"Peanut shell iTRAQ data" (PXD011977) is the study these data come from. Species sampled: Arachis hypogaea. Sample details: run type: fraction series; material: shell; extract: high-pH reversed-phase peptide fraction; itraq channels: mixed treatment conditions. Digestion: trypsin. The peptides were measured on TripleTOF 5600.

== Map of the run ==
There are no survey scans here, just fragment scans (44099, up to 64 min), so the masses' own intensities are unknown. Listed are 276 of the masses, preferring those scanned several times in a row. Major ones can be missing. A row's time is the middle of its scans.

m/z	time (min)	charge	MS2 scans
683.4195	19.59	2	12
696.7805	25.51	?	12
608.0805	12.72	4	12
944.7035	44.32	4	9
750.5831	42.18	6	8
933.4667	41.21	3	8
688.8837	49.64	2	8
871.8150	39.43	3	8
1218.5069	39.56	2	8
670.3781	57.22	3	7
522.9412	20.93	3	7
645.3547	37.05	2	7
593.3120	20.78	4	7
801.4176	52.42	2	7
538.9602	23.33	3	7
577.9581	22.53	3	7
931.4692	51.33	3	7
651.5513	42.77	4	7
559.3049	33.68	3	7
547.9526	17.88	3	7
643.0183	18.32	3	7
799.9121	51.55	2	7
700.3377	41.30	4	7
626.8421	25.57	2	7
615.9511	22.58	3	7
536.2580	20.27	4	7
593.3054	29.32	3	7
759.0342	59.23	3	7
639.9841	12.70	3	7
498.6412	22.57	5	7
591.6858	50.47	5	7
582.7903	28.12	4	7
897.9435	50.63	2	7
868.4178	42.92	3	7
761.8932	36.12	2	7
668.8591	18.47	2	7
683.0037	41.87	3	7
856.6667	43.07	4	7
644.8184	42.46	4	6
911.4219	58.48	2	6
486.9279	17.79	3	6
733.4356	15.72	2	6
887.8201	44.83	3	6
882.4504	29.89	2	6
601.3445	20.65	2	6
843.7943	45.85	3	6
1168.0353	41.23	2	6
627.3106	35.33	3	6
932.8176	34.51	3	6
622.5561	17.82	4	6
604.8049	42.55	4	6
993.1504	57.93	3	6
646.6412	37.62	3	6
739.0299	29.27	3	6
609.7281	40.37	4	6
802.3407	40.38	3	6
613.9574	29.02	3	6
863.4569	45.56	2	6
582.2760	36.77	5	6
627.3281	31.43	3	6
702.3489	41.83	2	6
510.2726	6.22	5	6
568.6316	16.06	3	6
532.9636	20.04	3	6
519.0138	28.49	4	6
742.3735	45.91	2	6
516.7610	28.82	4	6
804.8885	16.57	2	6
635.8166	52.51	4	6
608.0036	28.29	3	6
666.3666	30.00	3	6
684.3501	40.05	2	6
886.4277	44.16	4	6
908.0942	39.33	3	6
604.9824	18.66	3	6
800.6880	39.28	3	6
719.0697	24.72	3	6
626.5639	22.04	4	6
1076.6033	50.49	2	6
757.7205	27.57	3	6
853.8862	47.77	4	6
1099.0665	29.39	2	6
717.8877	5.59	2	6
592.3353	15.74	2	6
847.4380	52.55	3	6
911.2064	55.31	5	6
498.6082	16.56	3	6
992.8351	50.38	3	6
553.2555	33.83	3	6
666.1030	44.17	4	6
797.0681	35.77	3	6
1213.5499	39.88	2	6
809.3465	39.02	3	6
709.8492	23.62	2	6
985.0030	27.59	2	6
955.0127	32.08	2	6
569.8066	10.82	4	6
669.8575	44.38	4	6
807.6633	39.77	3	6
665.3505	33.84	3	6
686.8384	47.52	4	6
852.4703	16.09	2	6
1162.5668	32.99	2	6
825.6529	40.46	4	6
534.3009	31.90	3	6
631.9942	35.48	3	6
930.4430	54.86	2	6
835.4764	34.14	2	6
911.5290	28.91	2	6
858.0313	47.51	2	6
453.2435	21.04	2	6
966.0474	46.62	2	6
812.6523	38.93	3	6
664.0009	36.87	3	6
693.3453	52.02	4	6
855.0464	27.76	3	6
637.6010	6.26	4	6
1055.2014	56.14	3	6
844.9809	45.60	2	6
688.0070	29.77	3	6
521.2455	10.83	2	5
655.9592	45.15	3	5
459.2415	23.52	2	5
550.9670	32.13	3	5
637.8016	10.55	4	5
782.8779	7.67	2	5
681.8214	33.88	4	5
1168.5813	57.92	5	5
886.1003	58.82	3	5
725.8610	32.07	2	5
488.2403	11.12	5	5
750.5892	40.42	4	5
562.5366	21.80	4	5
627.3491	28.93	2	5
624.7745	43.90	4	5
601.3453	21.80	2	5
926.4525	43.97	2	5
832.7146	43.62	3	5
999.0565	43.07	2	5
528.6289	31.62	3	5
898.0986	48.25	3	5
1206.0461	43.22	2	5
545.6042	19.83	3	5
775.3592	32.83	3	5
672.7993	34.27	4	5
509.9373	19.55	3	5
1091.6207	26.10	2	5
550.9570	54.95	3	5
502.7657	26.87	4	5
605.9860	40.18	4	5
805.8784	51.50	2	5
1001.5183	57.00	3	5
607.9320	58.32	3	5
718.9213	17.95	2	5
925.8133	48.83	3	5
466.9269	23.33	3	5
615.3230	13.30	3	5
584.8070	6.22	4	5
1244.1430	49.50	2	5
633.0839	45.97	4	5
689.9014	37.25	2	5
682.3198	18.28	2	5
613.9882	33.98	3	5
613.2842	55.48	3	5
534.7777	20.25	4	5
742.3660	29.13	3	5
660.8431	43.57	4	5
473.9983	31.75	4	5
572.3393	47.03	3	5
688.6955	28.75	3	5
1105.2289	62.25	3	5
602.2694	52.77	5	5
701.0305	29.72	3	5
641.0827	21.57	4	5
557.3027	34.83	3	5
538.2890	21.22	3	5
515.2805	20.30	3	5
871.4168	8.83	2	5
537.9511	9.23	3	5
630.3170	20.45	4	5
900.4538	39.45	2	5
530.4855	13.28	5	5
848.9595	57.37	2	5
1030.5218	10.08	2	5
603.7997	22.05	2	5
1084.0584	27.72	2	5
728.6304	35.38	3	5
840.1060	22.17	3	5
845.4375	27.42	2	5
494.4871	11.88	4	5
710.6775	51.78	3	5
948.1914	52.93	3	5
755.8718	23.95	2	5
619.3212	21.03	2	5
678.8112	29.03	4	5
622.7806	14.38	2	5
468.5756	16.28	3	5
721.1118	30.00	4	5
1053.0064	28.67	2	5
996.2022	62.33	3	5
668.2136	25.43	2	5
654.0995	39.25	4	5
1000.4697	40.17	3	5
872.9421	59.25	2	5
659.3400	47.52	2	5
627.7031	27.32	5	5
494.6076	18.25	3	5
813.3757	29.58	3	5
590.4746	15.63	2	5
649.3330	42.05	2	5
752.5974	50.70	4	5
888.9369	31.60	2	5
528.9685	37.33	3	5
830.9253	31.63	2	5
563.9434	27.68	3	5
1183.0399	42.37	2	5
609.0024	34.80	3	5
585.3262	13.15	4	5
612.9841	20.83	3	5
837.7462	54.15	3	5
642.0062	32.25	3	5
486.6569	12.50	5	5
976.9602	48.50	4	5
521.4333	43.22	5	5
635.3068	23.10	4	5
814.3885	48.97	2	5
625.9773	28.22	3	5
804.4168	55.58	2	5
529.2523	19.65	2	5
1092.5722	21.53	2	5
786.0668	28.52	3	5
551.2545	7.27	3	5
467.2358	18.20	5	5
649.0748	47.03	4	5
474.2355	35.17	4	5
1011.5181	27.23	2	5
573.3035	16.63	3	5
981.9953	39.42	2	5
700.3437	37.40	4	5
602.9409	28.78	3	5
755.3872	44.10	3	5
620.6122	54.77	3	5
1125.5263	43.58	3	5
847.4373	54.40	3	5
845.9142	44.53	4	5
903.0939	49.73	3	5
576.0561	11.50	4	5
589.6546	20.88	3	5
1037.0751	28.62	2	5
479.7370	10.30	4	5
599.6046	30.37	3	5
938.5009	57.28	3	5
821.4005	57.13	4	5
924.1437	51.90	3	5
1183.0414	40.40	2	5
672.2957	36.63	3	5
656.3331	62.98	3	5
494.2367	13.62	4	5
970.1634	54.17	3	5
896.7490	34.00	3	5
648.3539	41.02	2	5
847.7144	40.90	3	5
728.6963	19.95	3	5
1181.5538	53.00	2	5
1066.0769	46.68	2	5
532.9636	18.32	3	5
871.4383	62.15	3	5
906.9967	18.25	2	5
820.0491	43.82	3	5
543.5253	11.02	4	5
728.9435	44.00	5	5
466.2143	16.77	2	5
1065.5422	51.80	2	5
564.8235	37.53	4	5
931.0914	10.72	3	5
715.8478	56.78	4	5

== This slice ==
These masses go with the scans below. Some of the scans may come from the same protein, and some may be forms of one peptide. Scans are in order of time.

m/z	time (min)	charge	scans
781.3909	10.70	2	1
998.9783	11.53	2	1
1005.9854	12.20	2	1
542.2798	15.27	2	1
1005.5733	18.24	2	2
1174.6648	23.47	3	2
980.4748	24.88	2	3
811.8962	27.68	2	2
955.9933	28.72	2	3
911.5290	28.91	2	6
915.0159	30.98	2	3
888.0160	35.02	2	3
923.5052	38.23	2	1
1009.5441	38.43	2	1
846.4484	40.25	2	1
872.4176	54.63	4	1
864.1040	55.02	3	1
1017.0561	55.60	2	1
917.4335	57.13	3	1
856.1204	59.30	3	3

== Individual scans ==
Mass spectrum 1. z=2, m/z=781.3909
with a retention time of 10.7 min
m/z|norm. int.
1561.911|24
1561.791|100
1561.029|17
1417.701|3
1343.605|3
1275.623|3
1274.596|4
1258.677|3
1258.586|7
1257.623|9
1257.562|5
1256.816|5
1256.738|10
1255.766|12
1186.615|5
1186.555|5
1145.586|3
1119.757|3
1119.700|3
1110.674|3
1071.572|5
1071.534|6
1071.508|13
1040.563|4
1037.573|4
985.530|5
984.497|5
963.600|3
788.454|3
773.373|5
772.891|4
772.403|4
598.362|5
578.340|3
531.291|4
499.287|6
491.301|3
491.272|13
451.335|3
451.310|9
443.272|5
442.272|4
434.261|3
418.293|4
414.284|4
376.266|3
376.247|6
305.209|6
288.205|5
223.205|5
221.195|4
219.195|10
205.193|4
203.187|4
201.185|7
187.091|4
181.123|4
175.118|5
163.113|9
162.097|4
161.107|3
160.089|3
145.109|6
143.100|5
Annotation: 175.12 y1+, 288.21 y2+, 531.29 y4+, 984.50 y8+, 1071.53 y9+, 1186.56 y10+, 376.25 b1+, 491.27 b2+, 788.45 b5+, 1145.59 b8+, 1274.60 b9+, 1257.56 b9-NH3+, 772.40 precursor-H2O++, 772.89 precursor-NH3++, 305.21 whole tag
ID: (itraq8)-ADSPINENEIR [90%]
Protein: DNA/RNA-binding protein Alba-like domain-containing protein (Ahy_B10g104298, A0A444X559)

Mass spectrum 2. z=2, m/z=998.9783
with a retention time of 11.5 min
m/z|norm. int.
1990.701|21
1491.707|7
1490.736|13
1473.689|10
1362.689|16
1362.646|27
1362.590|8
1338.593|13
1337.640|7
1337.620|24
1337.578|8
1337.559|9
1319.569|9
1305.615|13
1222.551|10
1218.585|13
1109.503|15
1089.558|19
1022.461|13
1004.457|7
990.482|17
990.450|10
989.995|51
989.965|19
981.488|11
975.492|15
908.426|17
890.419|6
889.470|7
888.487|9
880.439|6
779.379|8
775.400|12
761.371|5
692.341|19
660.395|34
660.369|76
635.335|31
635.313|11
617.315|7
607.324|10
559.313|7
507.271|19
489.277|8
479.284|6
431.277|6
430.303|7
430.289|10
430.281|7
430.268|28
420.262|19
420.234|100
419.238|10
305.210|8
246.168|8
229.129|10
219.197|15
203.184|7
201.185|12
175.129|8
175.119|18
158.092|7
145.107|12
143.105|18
Annotation: 175.12 y1+, 430.28 y4+, 559.31 y5+, 660.37 y6+, 775.40 y7+, 888.49 y8+, 975.49 y9+, 1089.56 y10+, 1218.59 y11+, 1305.62 y12+, 1362.65 y13+, 1490.74 y14+, 420.23 b1+, 507.27 b2+, 635.34 b3+, 692.34 b4+, 779.38 b5+, 908.43 b6+, 1022.46 b7+, 1109.50 b8+, 1337.62 b10+, 158.09 y1-NH3+, 229.13 y2-NH3+, 1473.69 y14-NH3+, 617.32 b3-H2O+, 761.37 b5-H2O+, 890.42 b6-H2O+, 1004.46 b7-H2O+, 479.28 a2+, 607.32 a3+, 990.00 precursor-H2O++, 990.48 precursor-NH3++, 305.21 whole tag
ID: (itraq8)-DSQGSENSLDTEALAR [99%]
Protein: a variant or close relative of Cysteine proteinase inhibitor (Ahy_A08g040602, A0A445C0E0)

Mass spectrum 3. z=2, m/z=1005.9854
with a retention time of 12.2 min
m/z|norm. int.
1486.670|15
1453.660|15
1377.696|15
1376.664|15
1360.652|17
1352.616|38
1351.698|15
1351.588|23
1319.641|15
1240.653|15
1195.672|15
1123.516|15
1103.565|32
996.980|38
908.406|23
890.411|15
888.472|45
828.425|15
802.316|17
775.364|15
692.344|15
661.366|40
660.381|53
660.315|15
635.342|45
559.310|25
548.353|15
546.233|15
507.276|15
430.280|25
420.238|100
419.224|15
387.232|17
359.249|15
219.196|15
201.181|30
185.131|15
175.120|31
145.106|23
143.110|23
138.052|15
Annotation: 175.12 y1+, 430.28 y4+, 559.31 y5+, 888.47 y8+, 1103.57 y10+, 1319.64 y12+, 660.32 y12++, 1376.66 y13+, 420.24 b1+, 507.28 b2+, 635.34 b3+, 692.34 b4+, 1123.52 b8+, 890.41 b6-H2O+, 996.98 precursor-H2O++
ID: (itraq8)-DSQGSENTLDTEALAR [99%]
Protein: Cysteine proteinase inhibitor (Ahy_A08g040602, A0A445C0E0)

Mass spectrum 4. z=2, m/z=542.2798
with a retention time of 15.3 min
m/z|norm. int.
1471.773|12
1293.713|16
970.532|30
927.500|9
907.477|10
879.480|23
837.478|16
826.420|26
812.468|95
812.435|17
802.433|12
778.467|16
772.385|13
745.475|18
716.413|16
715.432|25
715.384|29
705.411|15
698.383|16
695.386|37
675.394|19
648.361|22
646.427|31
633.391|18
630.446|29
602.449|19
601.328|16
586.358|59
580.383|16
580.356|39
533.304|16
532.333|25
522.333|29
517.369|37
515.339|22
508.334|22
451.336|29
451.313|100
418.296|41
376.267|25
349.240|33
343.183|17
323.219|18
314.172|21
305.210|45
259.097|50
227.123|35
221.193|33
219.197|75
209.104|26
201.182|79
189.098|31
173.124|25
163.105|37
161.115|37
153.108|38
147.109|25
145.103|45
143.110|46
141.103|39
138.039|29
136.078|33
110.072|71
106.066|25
Annotation: no assignments
ID: no peptide assigned

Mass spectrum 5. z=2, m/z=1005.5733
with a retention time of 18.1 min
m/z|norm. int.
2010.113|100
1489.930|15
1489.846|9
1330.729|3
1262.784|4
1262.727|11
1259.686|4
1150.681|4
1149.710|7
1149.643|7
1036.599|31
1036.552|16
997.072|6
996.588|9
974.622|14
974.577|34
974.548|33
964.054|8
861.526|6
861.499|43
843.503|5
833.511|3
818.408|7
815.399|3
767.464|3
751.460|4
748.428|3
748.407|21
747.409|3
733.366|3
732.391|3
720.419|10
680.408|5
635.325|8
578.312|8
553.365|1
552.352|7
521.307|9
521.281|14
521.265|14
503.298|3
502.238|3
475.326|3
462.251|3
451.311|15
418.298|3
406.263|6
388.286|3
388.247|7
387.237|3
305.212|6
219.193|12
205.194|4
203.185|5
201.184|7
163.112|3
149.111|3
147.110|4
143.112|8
Annotation: 451.31 y1+, 751.46 y4+, 1036.60 y7+, 1262.78 y9+, 406.26 b1+, 521.28 b2+, 578.31 b3+, 635.33 b4+, 748.41 b5+, 861.50 b6+, 974.58 b7+, 1330.73 b11+, 843.50 b6-H2O+, 720.42 a5+, 996.59 precursor-H2O++, 997.07 precursor-NH3++, 305.21 whole tag
ID: (itraq8)-TDGGILLPSTAQTK(itraq8) [99%]
Protein: 20 kDa chaperonin, chloroplastic (Ahy_A03g010753, A0A445DND4)

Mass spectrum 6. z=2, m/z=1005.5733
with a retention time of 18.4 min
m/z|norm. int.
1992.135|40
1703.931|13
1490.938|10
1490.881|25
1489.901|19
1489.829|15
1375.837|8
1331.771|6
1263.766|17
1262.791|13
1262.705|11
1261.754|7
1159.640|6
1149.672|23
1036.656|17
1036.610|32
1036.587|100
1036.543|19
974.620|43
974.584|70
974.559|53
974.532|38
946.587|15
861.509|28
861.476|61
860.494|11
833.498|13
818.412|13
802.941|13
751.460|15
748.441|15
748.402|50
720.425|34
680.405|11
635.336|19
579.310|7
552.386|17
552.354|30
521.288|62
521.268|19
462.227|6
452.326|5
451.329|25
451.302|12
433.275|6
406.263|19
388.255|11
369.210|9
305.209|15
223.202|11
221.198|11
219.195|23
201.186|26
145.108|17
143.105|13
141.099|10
The same precursor as scan 5 and at about the same time. Shared peaks include scan 5's b1+, b2+, b4+, b5+, b6+, b7+, y4+ and y7+.
Annotation: 751.46 y4+, 1036.59 y7+, 1149.67 y8+, 1375.84 y10+, 1489.90 y12+, 406.26 b1+, 521.29 b2+, 635.34 b4+, 748.40 b5+, 861.51 b6+, 974.58 b7+, 720.43 a5+, 946.59 a7+
ID: (itraq8)-TDGGILLPSTAQTK(itraq8) [99%]
Protein: 20 kDa chaperonin, chloroplastic (Ahy_A03g010753, A0A445DND4)

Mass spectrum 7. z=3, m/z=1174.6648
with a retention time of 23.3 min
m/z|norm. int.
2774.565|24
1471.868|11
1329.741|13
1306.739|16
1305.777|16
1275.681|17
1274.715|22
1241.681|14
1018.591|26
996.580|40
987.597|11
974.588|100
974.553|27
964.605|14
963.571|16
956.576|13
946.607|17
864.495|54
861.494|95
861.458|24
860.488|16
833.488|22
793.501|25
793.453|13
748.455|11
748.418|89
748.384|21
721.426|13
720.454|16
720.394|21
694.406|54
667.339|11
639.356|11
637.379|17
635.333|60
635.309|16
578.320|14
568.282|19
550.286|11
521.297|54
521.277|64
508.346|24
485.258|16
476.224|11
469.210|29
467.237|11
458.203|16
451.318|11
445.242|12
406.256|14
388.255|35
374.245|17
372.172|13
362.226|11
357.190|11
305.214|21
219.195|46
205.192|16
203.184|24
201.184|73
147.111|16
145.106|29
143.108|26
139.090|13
Relative to scan 5, this peptide measures about 1511.84 Da heavier. The peaks in common include scan 5's b1+, b3+, b4+, b5+, b6+, b7+ and y1+.
Annotation: 451.32 y1+, 508.35 y2+, 637.38 y3+, 694.41 y4+, 864.50 y6+, 963.57 y7+, 1274.72 y20++, 2774.57 y22+, 406.26 b1+, 521.30 b2+, 578.32 b3+, 635.33 b4+, 748.42 b5+, 861.49 b6+, 974.59 b7+, 996.58 b14++, 1329.74 b21++, 956.58 b7-H2O+, 1241.68 b10-H2O+, 987.60 b14-H2O++, 305.21 whole tag
ID: (itraq8)-TDGGILLPSTAQTK(itraq8)PQGGEVVAVGEGK(itraq8) [99%]
Protein: 20 kDa chaperonin, chloroplastic (Ahy_A03g010753, A0A445DND4)

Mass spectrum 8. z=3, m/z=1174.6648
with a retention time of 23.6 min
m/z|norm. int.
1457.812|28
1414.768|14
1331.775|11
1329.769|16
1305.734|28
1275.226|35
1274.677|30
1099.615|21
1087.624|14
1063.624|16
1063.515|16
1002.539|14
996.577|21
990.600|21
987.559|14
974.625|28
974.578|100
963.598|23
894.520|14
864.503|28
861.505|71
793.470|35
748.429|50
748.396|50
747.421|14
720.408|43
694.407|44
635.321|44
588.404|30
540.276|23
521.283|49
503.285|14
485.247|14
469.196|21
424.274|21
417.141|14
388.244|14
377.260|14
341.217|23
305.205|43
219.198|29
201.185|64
Same precursor as scan 7 and at about the same time. Shared peaks include that scan's b4+, b5+, b6+, b7+, b14++, b21++, y4+ and y6+.
Annotation: 694.41 y4+, 793.47 y5+, 864.50 y6+, 1305.73 y11+, 521.28 b2+, 635.32 b4+, 748.43 b5+, 861.51 b6+, 974.58 b7+, 996.58 b14++, 1329.77 b21++, 1087.62 y16-H2O++, 503.29 b2-H2O+, 987.56 b14-H2O++, 341.22 int(GGIL)
ID: (itraq8)-TDGGILLPSTAQTK(itraq8)PQGGEVVAVGEGK(itraq8) [90%]
Protein: 20 kDa chaperonin, chloroplastic (Ahy_A03g010753, A0A445DND4)

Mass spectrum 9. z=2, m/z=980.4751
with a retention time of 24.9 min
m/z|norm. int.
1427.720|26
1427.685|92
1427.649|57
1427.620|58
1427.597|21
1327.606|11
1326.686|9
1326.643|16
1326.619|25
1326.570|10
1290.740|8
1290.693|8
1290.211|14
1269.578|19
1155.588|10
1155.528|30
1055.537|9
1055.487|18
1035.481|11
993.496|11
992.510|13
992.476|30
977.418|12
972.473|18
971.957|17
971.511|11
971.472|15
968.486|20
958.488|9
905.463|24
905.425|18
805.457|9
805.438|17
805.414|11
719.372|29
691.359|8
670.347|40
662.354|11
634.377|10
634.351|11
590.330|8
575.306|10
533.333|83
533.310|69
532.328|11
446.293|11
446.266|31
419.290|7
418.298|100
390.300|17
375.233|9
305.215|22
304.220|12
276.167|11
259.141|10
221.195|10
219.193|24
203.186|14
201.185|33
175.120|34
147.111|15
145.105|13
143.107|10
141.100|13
Annotation: 175.12 y1+, 276.17 y2+, 375.23 y3+, 446.27 y4+, 575.31 y5+, 662.35 y6+, 719.37 y7+, 905.46 y8+, 992.48 y9+, 1155.53 y10+, 1269.58 y11+, 1326.62 y12+, 1427.65 y13+, 418.30 b1+, 533.33 b2+, 634.38 b3+, 805.44 b5+, 968.49 b6+, 1055.54 b7+, 259.14 y2-NH3+, 390.30 a1+, 971.47 precursor-H2O++, 971.96 precursor-NH3++, 305.22 whole tag
ID: (itraq8)-LDTGNYSWGSEAVTR [99%]
Protein: 40S ribosomal protein S8 (Ahy_A02g009999, A0A445EIR2)

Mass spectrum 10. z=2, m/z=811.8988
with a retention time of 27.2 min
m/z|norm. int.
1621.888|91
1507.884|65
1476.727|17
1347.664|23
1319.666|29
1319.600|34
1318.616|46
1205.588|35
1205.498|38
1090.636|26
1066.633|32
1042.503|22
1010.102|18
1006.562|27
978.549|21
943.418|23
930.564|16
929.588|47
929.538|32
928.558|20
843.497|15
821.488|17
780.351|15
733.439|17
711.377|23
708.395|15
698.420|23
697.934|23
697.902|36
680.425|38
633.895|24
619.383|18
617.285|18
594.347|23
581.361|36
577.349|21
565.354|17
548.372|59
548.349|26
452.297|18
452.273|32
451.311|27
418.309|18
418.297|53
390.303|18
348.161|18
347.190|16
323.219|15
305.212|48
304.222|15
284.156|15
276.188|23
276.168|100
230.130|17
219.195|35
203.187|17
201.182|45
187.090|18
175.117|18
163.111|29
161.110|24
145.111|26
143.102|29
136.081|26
Annotation: 175.12 y1+, 276.17 y2+, 617.29 y5+, 780.35 y6+, 943.42 y7+, 1042.50 y8+, 418.30 b1+, 581.36 b2+, 680.43 b3+, 843.50 b4+, 1006.56 b5+, 1347.66 b8+, 390.30 a1+, 305.21 whole tag
ID: (itraq8)-LYVYYPEDTR [99%]
Protein: Calmodulin-binding protein 60 B (Ahy_B01g055097, A0A445AV84)

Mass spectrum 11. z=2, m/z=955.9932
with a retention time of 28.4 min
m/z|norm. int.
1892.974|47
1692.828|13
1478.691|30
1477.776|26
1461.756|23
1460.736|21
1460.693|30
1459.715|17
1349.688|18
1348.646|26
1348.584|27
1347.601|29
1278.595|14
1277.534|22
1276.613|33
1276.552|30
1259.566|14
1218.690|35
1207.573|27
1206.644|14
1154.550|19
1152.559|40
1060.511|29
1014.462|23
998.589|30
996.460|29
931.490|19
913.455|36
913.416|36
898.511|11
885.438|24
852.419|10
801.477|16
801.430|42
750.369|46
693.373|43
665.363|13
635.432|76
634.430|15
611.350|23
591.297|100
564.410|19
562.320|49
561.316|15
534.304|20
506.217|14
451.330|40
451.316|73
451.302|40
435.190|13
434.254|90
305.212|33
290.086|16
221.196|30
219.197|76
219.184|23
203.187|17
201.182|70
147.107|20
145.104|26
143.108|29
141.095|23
Annotation: 451.32 y1+, 564.41 y2+, 635.43 y3+, 998.59 y6+, 1218.69 y8+, 1349.69 y9+, 1477.78 y10+, 434.25 b1+, 562.32 b2+, 750.37 b4+, 913.46 b5+, 1347.60 b9+, 1460.69 b10+, 1460.74 y10-NH3+, 996.46 b6-H2O+, 1259.57 b8-NH3+, 665.36 a3+, 885.44 a5+, 435.19 int(TFDA), 305.21 whole tag
ID: (itraq8)-EQMGYTFDALK(itraq8) [99%]
Protein: Complex III subunit II (Ahy_A07g036200, A0A445CFI5)

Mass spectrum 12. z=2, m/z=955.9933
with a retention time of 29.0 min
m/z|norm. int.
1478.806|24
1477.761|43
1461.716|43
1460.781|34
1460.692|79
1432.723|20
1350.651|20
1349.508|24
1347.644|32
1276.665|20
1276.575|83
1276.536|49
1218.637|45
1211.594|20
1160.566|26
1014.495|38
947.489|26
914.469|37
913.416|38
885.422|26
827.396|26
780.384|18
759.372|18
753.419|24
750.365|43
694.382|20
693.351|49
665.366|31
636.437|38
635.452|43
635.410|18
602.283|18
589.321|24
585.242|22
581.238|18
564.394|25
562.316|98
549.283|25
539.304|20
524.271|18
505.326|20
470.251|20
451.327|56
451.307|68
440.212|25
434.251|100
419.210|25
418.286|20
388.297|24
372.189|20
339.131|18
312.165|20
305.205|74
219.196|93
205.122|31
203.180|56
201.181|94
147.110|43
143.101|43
Same precursor as scan 11. Shared peaks include that scan's b1+, b2+, b4+, b10+, y1+ and y10+.
Annotation: 451.33 y1+, 564.39 y2+, 1218.64 y8+, 1477.76 y10+, 434.25 b1+, 562.32 b2+, 693.35 b3+, 750.37 b4+, 1014.50 b6+, 1276.58 b8+, 1347.64 b9+, 1460.69 b10+, 665.37 a3+, 947.49 precursor-NH3++
ID: (itraq8)-EQMGYTFDALK(itraq8) [99%]
Protein: Complex III subunit II (Ahy_A07g036200, A0A445CFI5)

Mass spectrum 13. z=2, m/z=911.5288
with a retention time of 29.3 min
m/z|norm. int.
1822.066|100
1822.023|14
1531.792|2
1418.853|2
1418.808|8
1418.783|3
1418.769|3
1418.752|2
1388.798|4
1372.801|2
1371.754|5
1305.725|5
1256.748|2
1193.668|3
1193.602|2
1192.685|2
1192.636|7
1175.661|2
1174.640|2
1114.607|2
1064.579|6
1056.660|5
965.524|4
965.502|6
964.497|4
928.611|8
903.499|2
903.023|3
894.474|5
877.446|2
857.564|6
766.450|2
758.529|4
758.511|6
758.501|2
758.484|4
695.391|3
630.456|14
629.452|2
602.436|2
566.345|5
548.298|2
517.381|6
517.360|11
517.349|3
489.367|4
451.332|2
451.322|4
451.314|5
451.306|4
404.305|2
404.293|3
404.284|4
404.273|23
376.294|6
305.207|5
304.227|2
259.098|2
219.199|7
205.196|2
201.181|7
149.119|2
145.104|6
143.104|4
Annotation: 451.32 y1+, 566.35 y2+, 695.39 y3+, 894.47 y5+, 965.52 y6+, 1064.58 y7+, 1192.64 y8+, 1305.73 y9+, 1418.81 y10+, 404.28 b1+, 517.36 b2+, 630.46 b3+, 758.51 b4+, 857.56 b5+, 928.61 b6+, 1056.66 b7+, 1256.75 b9+, 1371.75 b10+, 877.45 y5-NH3+, 1174.64 y8-H2O+, 489.37 a2+, 903.02 precursor-NH3++
ID: (itraq8)-VLIQVAQAEDK(itraq8) [99%]
Protein: 20 kDa chaperonin, chloroplastic (Ahy_A03g010753, A0A445DND4)

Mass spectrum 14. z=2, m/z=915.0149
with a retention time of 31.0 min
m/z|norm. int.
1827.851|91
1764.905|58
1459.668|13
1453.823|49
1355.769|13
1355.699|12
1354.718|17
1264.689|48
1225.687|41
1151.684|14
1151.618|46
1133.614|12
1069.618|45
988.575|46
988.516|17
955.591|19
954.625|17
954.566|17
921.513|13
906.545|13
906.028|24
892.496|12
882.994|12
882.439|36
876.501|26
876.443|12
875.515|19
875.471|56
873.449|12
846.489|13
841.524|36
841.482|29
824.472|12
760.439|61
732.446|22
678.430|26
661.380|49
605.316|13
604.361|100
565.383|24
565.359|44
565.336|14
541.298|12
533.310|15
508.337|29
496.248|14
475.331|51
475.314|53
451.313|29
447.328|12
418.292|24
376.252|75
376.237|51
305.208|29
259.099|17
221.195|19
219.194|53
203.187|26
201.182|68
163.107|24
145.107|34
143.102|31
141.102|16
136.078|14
Annotation: 451.31 y1+, 508.34 y2+, 565.36 y3+, 841.52 y5+, 1069.62 y7+, 1225.69 y9+, 1453.82 y11+, 376.25 b1+, 475.31 b2+, 604.36 b3+, 661.38 b4+, 760.44 b5+, 875.47 b6+, 988.58 b7+, 1151.62 b8+, 1264.69 b9+, 824.47 y5-NH3+, 1151.68 y8-NH3+, 1133.61 b8-H2O+, 447.33 a2+, 906.03 precursor-H2O++, 136.08 Imm-Y, 305.21 whole tag
ID: (itraq8)-AVEGVDIYLGGK(itraq8) [99%]
Protein: Ferredoxin--nitrite reductase, chloroplastic (Ahy_B10g103087, A0A444X377)

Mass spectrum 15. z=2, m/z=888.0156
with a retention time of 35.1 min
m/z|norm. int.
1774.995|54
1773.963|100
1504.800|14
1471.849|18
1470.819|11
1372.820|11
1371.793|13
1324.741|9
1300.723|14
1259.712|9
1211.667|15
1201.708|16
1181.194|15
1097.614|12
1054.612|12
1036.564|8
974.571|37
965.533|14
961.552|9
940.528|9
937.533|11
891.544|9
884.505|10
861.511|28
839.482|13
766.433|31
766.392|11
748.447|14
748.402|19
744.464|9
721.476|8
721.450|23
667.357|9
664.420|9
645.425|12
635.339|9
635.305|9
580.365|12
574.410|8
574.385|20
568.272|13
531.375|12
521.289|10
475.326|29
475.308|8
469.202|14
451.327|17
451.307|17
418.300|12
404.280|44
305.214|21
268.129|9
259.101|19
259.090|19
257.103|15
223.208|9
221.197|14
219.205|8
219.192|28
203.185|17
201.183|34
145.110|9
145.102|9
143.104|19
Annotation: 451.33 y1+, 891.54 y6+, 1054.61 y7+, 1201.71 y8+, 1371.79 y10+, 404.28 b1+, 475.33 b2+, 574.39 b3+, 721.45 b4+, 884.51 b5+, 1097.61 b8+, 1211.67 b9+, 1324.74 b10+, 305.21 whole tag
ID: (itraq8)-VAVFYGGVNIK(itraq8) [99%]
Protein: RNA helicase (Ahy_A02g009950, A0A445EIW8)

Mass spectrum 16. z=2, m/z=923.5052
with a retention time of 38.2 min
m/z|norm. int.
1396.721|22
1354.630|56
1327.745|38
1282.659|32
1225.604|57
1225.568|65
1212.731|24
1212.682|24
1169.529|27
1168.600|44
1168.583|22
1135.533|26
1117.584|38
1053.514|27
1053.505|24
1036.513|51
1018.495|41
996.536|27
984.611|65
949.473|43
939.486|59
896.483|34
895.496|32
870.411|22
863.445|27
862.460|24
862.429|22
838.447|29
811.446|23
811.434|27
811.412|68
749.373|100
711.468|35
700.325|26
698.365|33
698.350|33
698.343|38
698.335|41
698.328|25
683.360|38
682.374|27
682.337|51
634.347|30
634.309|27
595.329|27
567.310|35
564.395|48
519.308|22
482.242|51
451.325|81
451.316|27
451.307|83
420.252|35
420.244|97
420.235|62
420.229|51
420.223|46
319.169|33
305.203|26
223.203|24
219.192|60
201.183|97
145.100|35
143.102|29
Annotation: 451.32 y1+, 564.40 y2+, 711.47 y3+, 984.61 y6+, 1212.73 y8+, 1327.75 y9+, 420.24 b1+, 519.31 b2+, 634.35 b3+, 749.37 b4+, 862.46 b5+, 949.47 b6+, 1036.51 b7+, 1282.66 b9+, 1018.50 b7-H2O+, 1117.58 b8-H2O+
ID: (itraq8)-DVDDLSSVFLK(itraq8) [99%]
Protein: Ureidoglycolate hydrolase (Ahy_B09g097930, A0A444XQR9)

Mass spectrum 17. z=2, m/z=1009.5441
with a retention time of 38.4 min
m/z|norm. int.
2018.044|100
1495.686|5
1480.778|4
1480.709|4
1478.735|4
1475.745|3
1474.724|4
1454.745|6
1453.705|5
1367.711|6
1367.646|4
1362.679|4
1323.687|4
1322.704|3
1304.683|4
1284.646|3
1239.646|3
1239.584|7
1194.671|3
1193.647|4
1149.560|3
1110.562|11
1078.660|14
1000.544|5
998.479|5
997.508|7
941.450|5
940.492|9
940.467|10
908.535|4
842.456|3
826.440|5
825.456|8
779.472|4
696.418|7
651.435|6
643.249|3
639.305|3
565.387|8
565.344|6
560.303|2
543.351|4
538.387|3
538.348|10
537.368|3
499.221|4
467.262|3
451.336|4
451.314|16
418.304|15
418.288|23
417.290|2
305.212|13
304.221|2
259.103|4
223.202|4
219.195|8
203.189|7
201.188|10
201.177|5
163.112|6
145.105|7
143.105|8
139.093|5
Annotation: 451.31 y1+, 538.35 y2+, 651.44 y3+, 908.54 y5+, 1078.66 y7+, 1193.65 y8+, 1322.70 y9+, 418.30 b1+, 696.42 b3+, 825.46 b4+, 940.47 b5+, 997.51 b6+, 1110.56 b7+, 1239.65 b8+, 1480.78 b10+, 1304.68 y9-H2O+, 537.37 a2+, 1000.54 precursor-H2O++, 305.21 whole tag
ID: (itraq8)-LFMEN(deam)GIEQLSK(itraq8) [98%]
Protein: Ferredoxin--nitrite reductase, chloroplastic (Ahy_B10g103087, A0A444X377)

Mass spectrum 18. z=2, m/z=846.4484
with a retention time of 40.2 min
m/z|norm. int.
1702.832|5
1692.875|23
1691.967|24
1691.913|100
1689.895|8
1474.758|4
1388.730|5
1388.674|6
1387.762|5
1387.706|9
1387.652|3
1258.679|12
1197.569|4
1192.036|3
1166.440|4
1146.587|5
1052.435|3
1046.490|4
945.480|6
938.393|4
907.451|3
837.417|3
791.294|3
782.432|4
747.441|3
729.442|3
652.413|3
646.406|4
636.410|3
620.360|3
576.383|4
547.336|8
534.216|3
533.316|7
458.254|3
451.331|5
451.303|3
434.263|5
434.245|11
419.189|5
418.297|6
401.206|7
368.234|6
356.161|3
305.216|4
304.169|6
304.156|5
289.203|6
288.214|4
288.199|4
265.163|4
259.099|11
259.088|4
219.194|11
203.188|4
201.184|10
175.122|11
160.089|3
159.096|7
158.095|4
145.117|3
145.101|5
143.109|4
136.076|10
Annotation: 175.12 y1+, 288.20 y2+, 782.43 y6+, 945.48 y7+, 1258.68 y10+, 434.26 b1+, 547.34 b2+, 646.41 b3+, 747.44 b4+, 158.10 y1-NH3+, 368.23 y3-NH3+, 729.44 b4-H2O+, 136.08 Imm-Y
ID: (itraq8)-EIVTYFSYPIR [99%]
Protein: Naringenin,2-oxoglutarate 3-dioxygenase (Ahy_A01g003995, A0A445EUG6)

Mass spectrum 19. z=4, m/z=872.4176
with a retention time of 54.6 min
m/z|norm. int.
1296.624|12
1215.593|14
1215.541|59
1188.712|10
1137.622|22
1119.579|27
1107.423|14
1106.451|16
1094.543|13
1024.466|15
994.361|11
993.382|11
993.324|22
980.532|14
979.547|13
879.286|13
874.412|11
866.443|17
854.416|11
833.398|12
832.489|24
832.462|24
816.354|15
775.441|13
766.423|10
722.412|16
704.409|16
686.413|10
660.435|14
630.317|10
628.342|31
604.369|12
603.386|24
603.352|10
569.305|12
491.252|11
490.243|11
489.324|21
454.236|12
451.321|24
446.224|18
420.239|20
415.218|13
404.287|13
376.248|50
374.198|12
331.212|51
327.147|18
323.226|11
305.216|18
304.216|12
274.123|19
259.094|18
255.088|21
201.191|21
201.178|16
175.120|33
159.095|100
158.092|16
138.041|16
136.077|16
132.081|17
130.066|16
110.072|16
Annotation: 175.12 y1+, 331.21 y3+, 1215.54 y10+, 854.42 y14++, 376.25 b1+, 603.39 b3+, 832.49 b5+, 979.55 b6+, 1137.62 b8+, 158.09 y1-NH3+, 1024.47 y17-NH3++, 686.41 b4-H2O+, 110.07 Imm-H, 159.10 Imm-W, 305.22 whole tag
ID: (itraq8)-ALNTQFASWVQTQLQNHPDELWEDGVR [90%]
Protein: RanBD1 domain-containing protein (Ahy_B05g079169, A0A444Z939)

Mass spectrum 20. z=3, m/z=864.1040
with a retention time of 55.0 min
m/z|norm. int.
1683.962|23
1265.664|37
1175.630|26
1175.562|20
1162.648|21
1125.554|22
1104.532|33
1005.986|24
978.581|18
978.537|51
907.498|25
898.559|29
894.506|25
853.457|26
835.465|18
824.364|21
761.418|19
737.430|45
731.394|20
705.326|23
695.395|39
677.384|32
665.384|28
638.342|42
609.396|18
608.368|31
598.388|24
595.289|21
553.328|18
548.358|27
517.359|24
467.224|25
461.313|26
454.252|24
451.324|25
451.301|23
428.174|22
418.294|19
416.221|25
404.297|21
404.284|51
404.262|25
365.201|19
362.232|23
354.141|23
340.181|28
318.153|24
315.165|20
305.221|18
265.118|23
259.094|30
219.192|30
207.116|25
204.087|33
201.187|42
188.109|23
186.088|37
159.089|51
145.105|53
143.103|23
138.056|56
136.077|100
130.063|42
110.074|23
Annotation: 454.25 y4+, 553.33 y5+, 695.40 y7+, 894.51 y9+, 362.23 b1+, 638.34 b3+, 978.54 b7+, 110.07 Imm-H, 136.08 Imm-Y
ID: (itraq8)-GFEVIGALAYGAGADAQAAVHAAR [90%]
Protein: Probable Ufm1-specific protease (Ahy_B03g068682, A0A445AAH2)

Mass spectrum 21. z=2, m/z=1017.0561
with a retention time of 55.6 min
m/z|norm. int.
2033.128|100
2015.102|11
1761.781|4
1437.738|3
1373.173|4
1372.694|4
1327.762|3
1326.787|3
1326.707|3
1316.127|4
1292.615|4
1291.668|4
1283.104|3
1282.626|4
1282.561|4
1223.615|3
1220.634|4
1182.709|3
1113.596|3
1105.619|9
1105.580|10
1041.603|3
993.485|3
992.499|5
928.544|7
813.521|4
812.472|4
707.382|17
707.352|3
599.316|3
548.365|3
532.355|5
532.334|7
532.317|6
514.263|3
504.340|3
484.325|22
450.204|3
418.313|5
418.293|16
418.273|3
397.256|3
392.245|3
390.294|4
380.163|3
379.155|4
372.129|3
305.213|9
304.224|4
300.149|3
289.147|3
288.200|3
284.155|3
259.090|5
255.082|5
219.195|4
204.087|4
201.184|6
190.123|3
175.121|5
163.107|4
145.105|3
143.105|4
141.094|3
Annotation: 175.12 y1+, 707.38 y6+, 992.50 y9+, 1105.62 y10+, 1220.63 y11+, 1291.67 y12+, 418.29 b1+, 532.33 b2+, 813.52 b5+, 928.54 b6+, 390.29 a1+, 504.34 a2+, 2033.13 precursor+, 305.21 whole tag
ID: (itraq8)-INPLADIGIDFASINR [99%]
Protein: ENTH domain-containing protein (Ahy_A09g041706, A0A445BDI9)

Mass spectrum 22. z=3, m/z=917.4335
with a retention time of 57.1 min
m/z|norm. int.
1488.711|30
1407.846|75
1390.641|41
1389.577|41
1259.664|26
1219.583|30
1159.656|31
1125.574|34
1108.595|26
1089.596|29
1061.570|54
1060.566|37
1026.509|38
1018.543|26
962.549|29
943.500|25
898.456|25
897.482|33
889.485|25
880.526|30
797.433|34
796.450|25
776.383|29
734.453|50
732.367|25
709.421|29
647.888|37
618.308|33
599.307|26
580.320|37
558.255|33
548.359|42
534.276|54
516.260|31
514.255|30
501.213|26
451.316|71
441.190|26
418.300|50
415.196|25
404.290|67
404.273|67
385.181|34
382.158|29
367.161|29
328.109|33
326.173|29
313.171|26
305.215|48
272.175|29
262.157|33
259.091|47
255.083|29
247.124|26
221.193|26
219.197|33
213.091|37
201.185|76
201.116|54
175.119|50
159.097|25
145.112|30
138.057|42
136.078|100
Annotation: no assignments
ID: unassigned

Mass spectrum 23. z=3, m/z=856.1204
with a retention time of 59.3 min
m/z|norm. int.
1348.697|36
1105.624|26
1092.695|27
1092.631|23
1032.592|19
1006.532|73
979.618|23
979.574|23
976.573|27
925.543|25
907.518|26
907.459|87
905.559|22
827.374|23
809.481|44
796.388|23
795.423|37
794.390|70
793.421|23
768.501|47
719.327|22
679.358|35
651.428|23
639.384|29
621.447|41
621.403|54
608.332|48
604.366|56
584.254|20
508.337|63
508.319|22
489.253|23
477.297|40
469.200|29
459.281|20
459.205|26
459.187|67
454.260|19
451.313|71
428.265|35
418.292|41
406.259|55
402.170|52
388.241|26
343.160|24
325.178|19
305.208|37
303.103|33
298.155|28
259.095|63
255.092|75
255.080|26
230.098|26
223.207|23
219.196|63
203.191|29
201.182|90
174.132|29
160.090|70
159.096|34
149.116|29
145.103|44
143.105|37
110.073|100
Annotation: 451.31 y1+, 508.34 y2+, 768.50 y4+, 905.56 y5+, 976.57 y6+, 1105.62 y7+, 406.26 b1+, 477.30 b2+, 608.33 b3+, 679.36 b4+, 794.39 b5+, 1006.53 b7+, 1348.70 b10+, 459.28 b2-H2O+, 343.16 int(LDN), 110.07 Imm-H, 305.21 whole tag
ID: (itraq8)-TAMADLVLDNLEAHFLGK(itraq8) [99%]
Protein: glyoxylate reductase (NADP(+)) (Ahy_B09g094879, A0A444XCB6)

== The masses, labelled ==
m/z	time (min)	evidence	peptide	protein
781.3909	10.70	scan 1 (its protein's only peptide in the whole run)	(itraq8)-ADSPINENEIR	DNA/RNA-binding protein Alba-like domain-containing protein (A0A444X559) (rests on one peptide)
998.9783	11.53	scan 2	(itraq8)-DSQGSENSLDTEALAR	a variant or close relative of Cysteine proteinase inhibitor (A0A445C0E0)
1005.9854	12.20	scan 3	(itraq8)-DSQGSENTLDTEALAR	Cysteine proteinase inhibitor (A0A445C0E0)
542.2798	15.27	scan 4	unknown	-
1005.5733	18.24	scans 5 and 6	(itraq8)-TDGGILLPSTAQTK(itraq8)	20 kDa chaperonin, chloroplastic (A0A445DND4)
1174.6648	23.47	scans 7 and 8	(itraq8)-TDGGILLPSTAQTK(itraq8)PQGGEVVAVGEGK(itraq8)	20 kDa chaperonin, chloroplastic (A0A445DND4)
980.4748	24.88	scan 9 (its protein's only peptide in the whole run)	(itraq8)-LDTGNYSWGSEAVTR	40S ribosomal protein S8 (A0A445EIR2) (rests on one peptide)
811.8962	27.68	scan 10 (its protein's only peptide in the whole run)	(itraq8)-LYVYYPEDTR	Calmodulin-binding protein 60 B (A0A445AV84) (rests on one peptide)
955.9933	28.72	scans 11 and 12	(itraq8)-EQMGYTFDALK(itraq8)	Complex III subunit II (A0A445CFI5)
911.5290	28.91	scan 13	(itraq8)-VLIQVAQAEDK(itraq8)	20 kDa chaperonin, chloroplastic (A0A445DND4)
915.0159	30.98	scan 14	(itraq8)-AVEGVDIYLGGK(itraq8)	Ferredoxin--nitrite reductase, chloroplastic (A0A444X377)
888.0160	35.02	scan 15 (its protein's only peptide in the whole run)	(itraq8)-VAVFYGGVNIK(itraq8)	RNA helicase (A0A445EIW8) (rests on one peptide)
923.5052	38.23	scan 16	(itraq8)-DVDDLSSVFLK(itraq8)	Ureidoglycolate hydrolase (A0A444XQR9)
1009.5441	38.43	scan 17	(itraq8)-LFMEN(deam)GIEQLSK(itraq8)	Ferredoxin--nitrite reductase, chloroplastic (A0A444X377)
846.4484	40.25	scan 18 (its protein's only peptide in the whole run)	(itraq8)-EIVTYFSYPIR	Naringenin,2-oxoglutarate 3-dioxygenase (A0A445EUG6) (rests on one peptide)
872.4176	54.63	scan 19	(itraq8)-ALNTQFASWVQTQLQNHPDELWEDGVR	RanBD1 domain-containing protein (A0A444Z939)
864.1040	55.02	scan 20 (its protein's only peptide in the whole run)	(itraq8)-GFEVIGALAYGAGADAQAAVHAAR	Probable Ufm1-specific protease (A0A445AAH2) (rests on one peptide)
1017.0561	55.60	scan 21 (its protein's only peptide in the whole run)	(itraq8)-INPLADIGIDFASINR	ENTH domain-containing protein (A0A445BDI9) (rests on one peptide)
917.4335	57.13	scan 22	unknown	-
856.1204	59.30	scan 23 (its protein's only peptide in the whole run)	(itraq8)-TAMADLVLDNLEAHFLGK(itraq8)	glyoxylate reductase (NADP(+)) (A0A444XCB6) (rests on one peptide)

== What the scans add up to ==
- Scans 2 and 3: 2 peptides of Cysteine proteinase inhibitor (Ahy_A08g040602, A0A445C0E0) or of its close relatives.
- Scans 5, 6, 7, 8 and 13: 3 peptides of 20 kDa chaperonin, chloroplastic (Ahy_A03g010753, A0A445DND4). These scans cover residues 1019-1045 and 1106-1116 of its 1192 residues.
- Scans 14 and 17: 2 peptides of Ferredoxin--nitrite reductase, chloroplastic (Ahy_B10g103087, A0A444X377). These scans cover residues 90-101 and 539-550 of its 594 residues.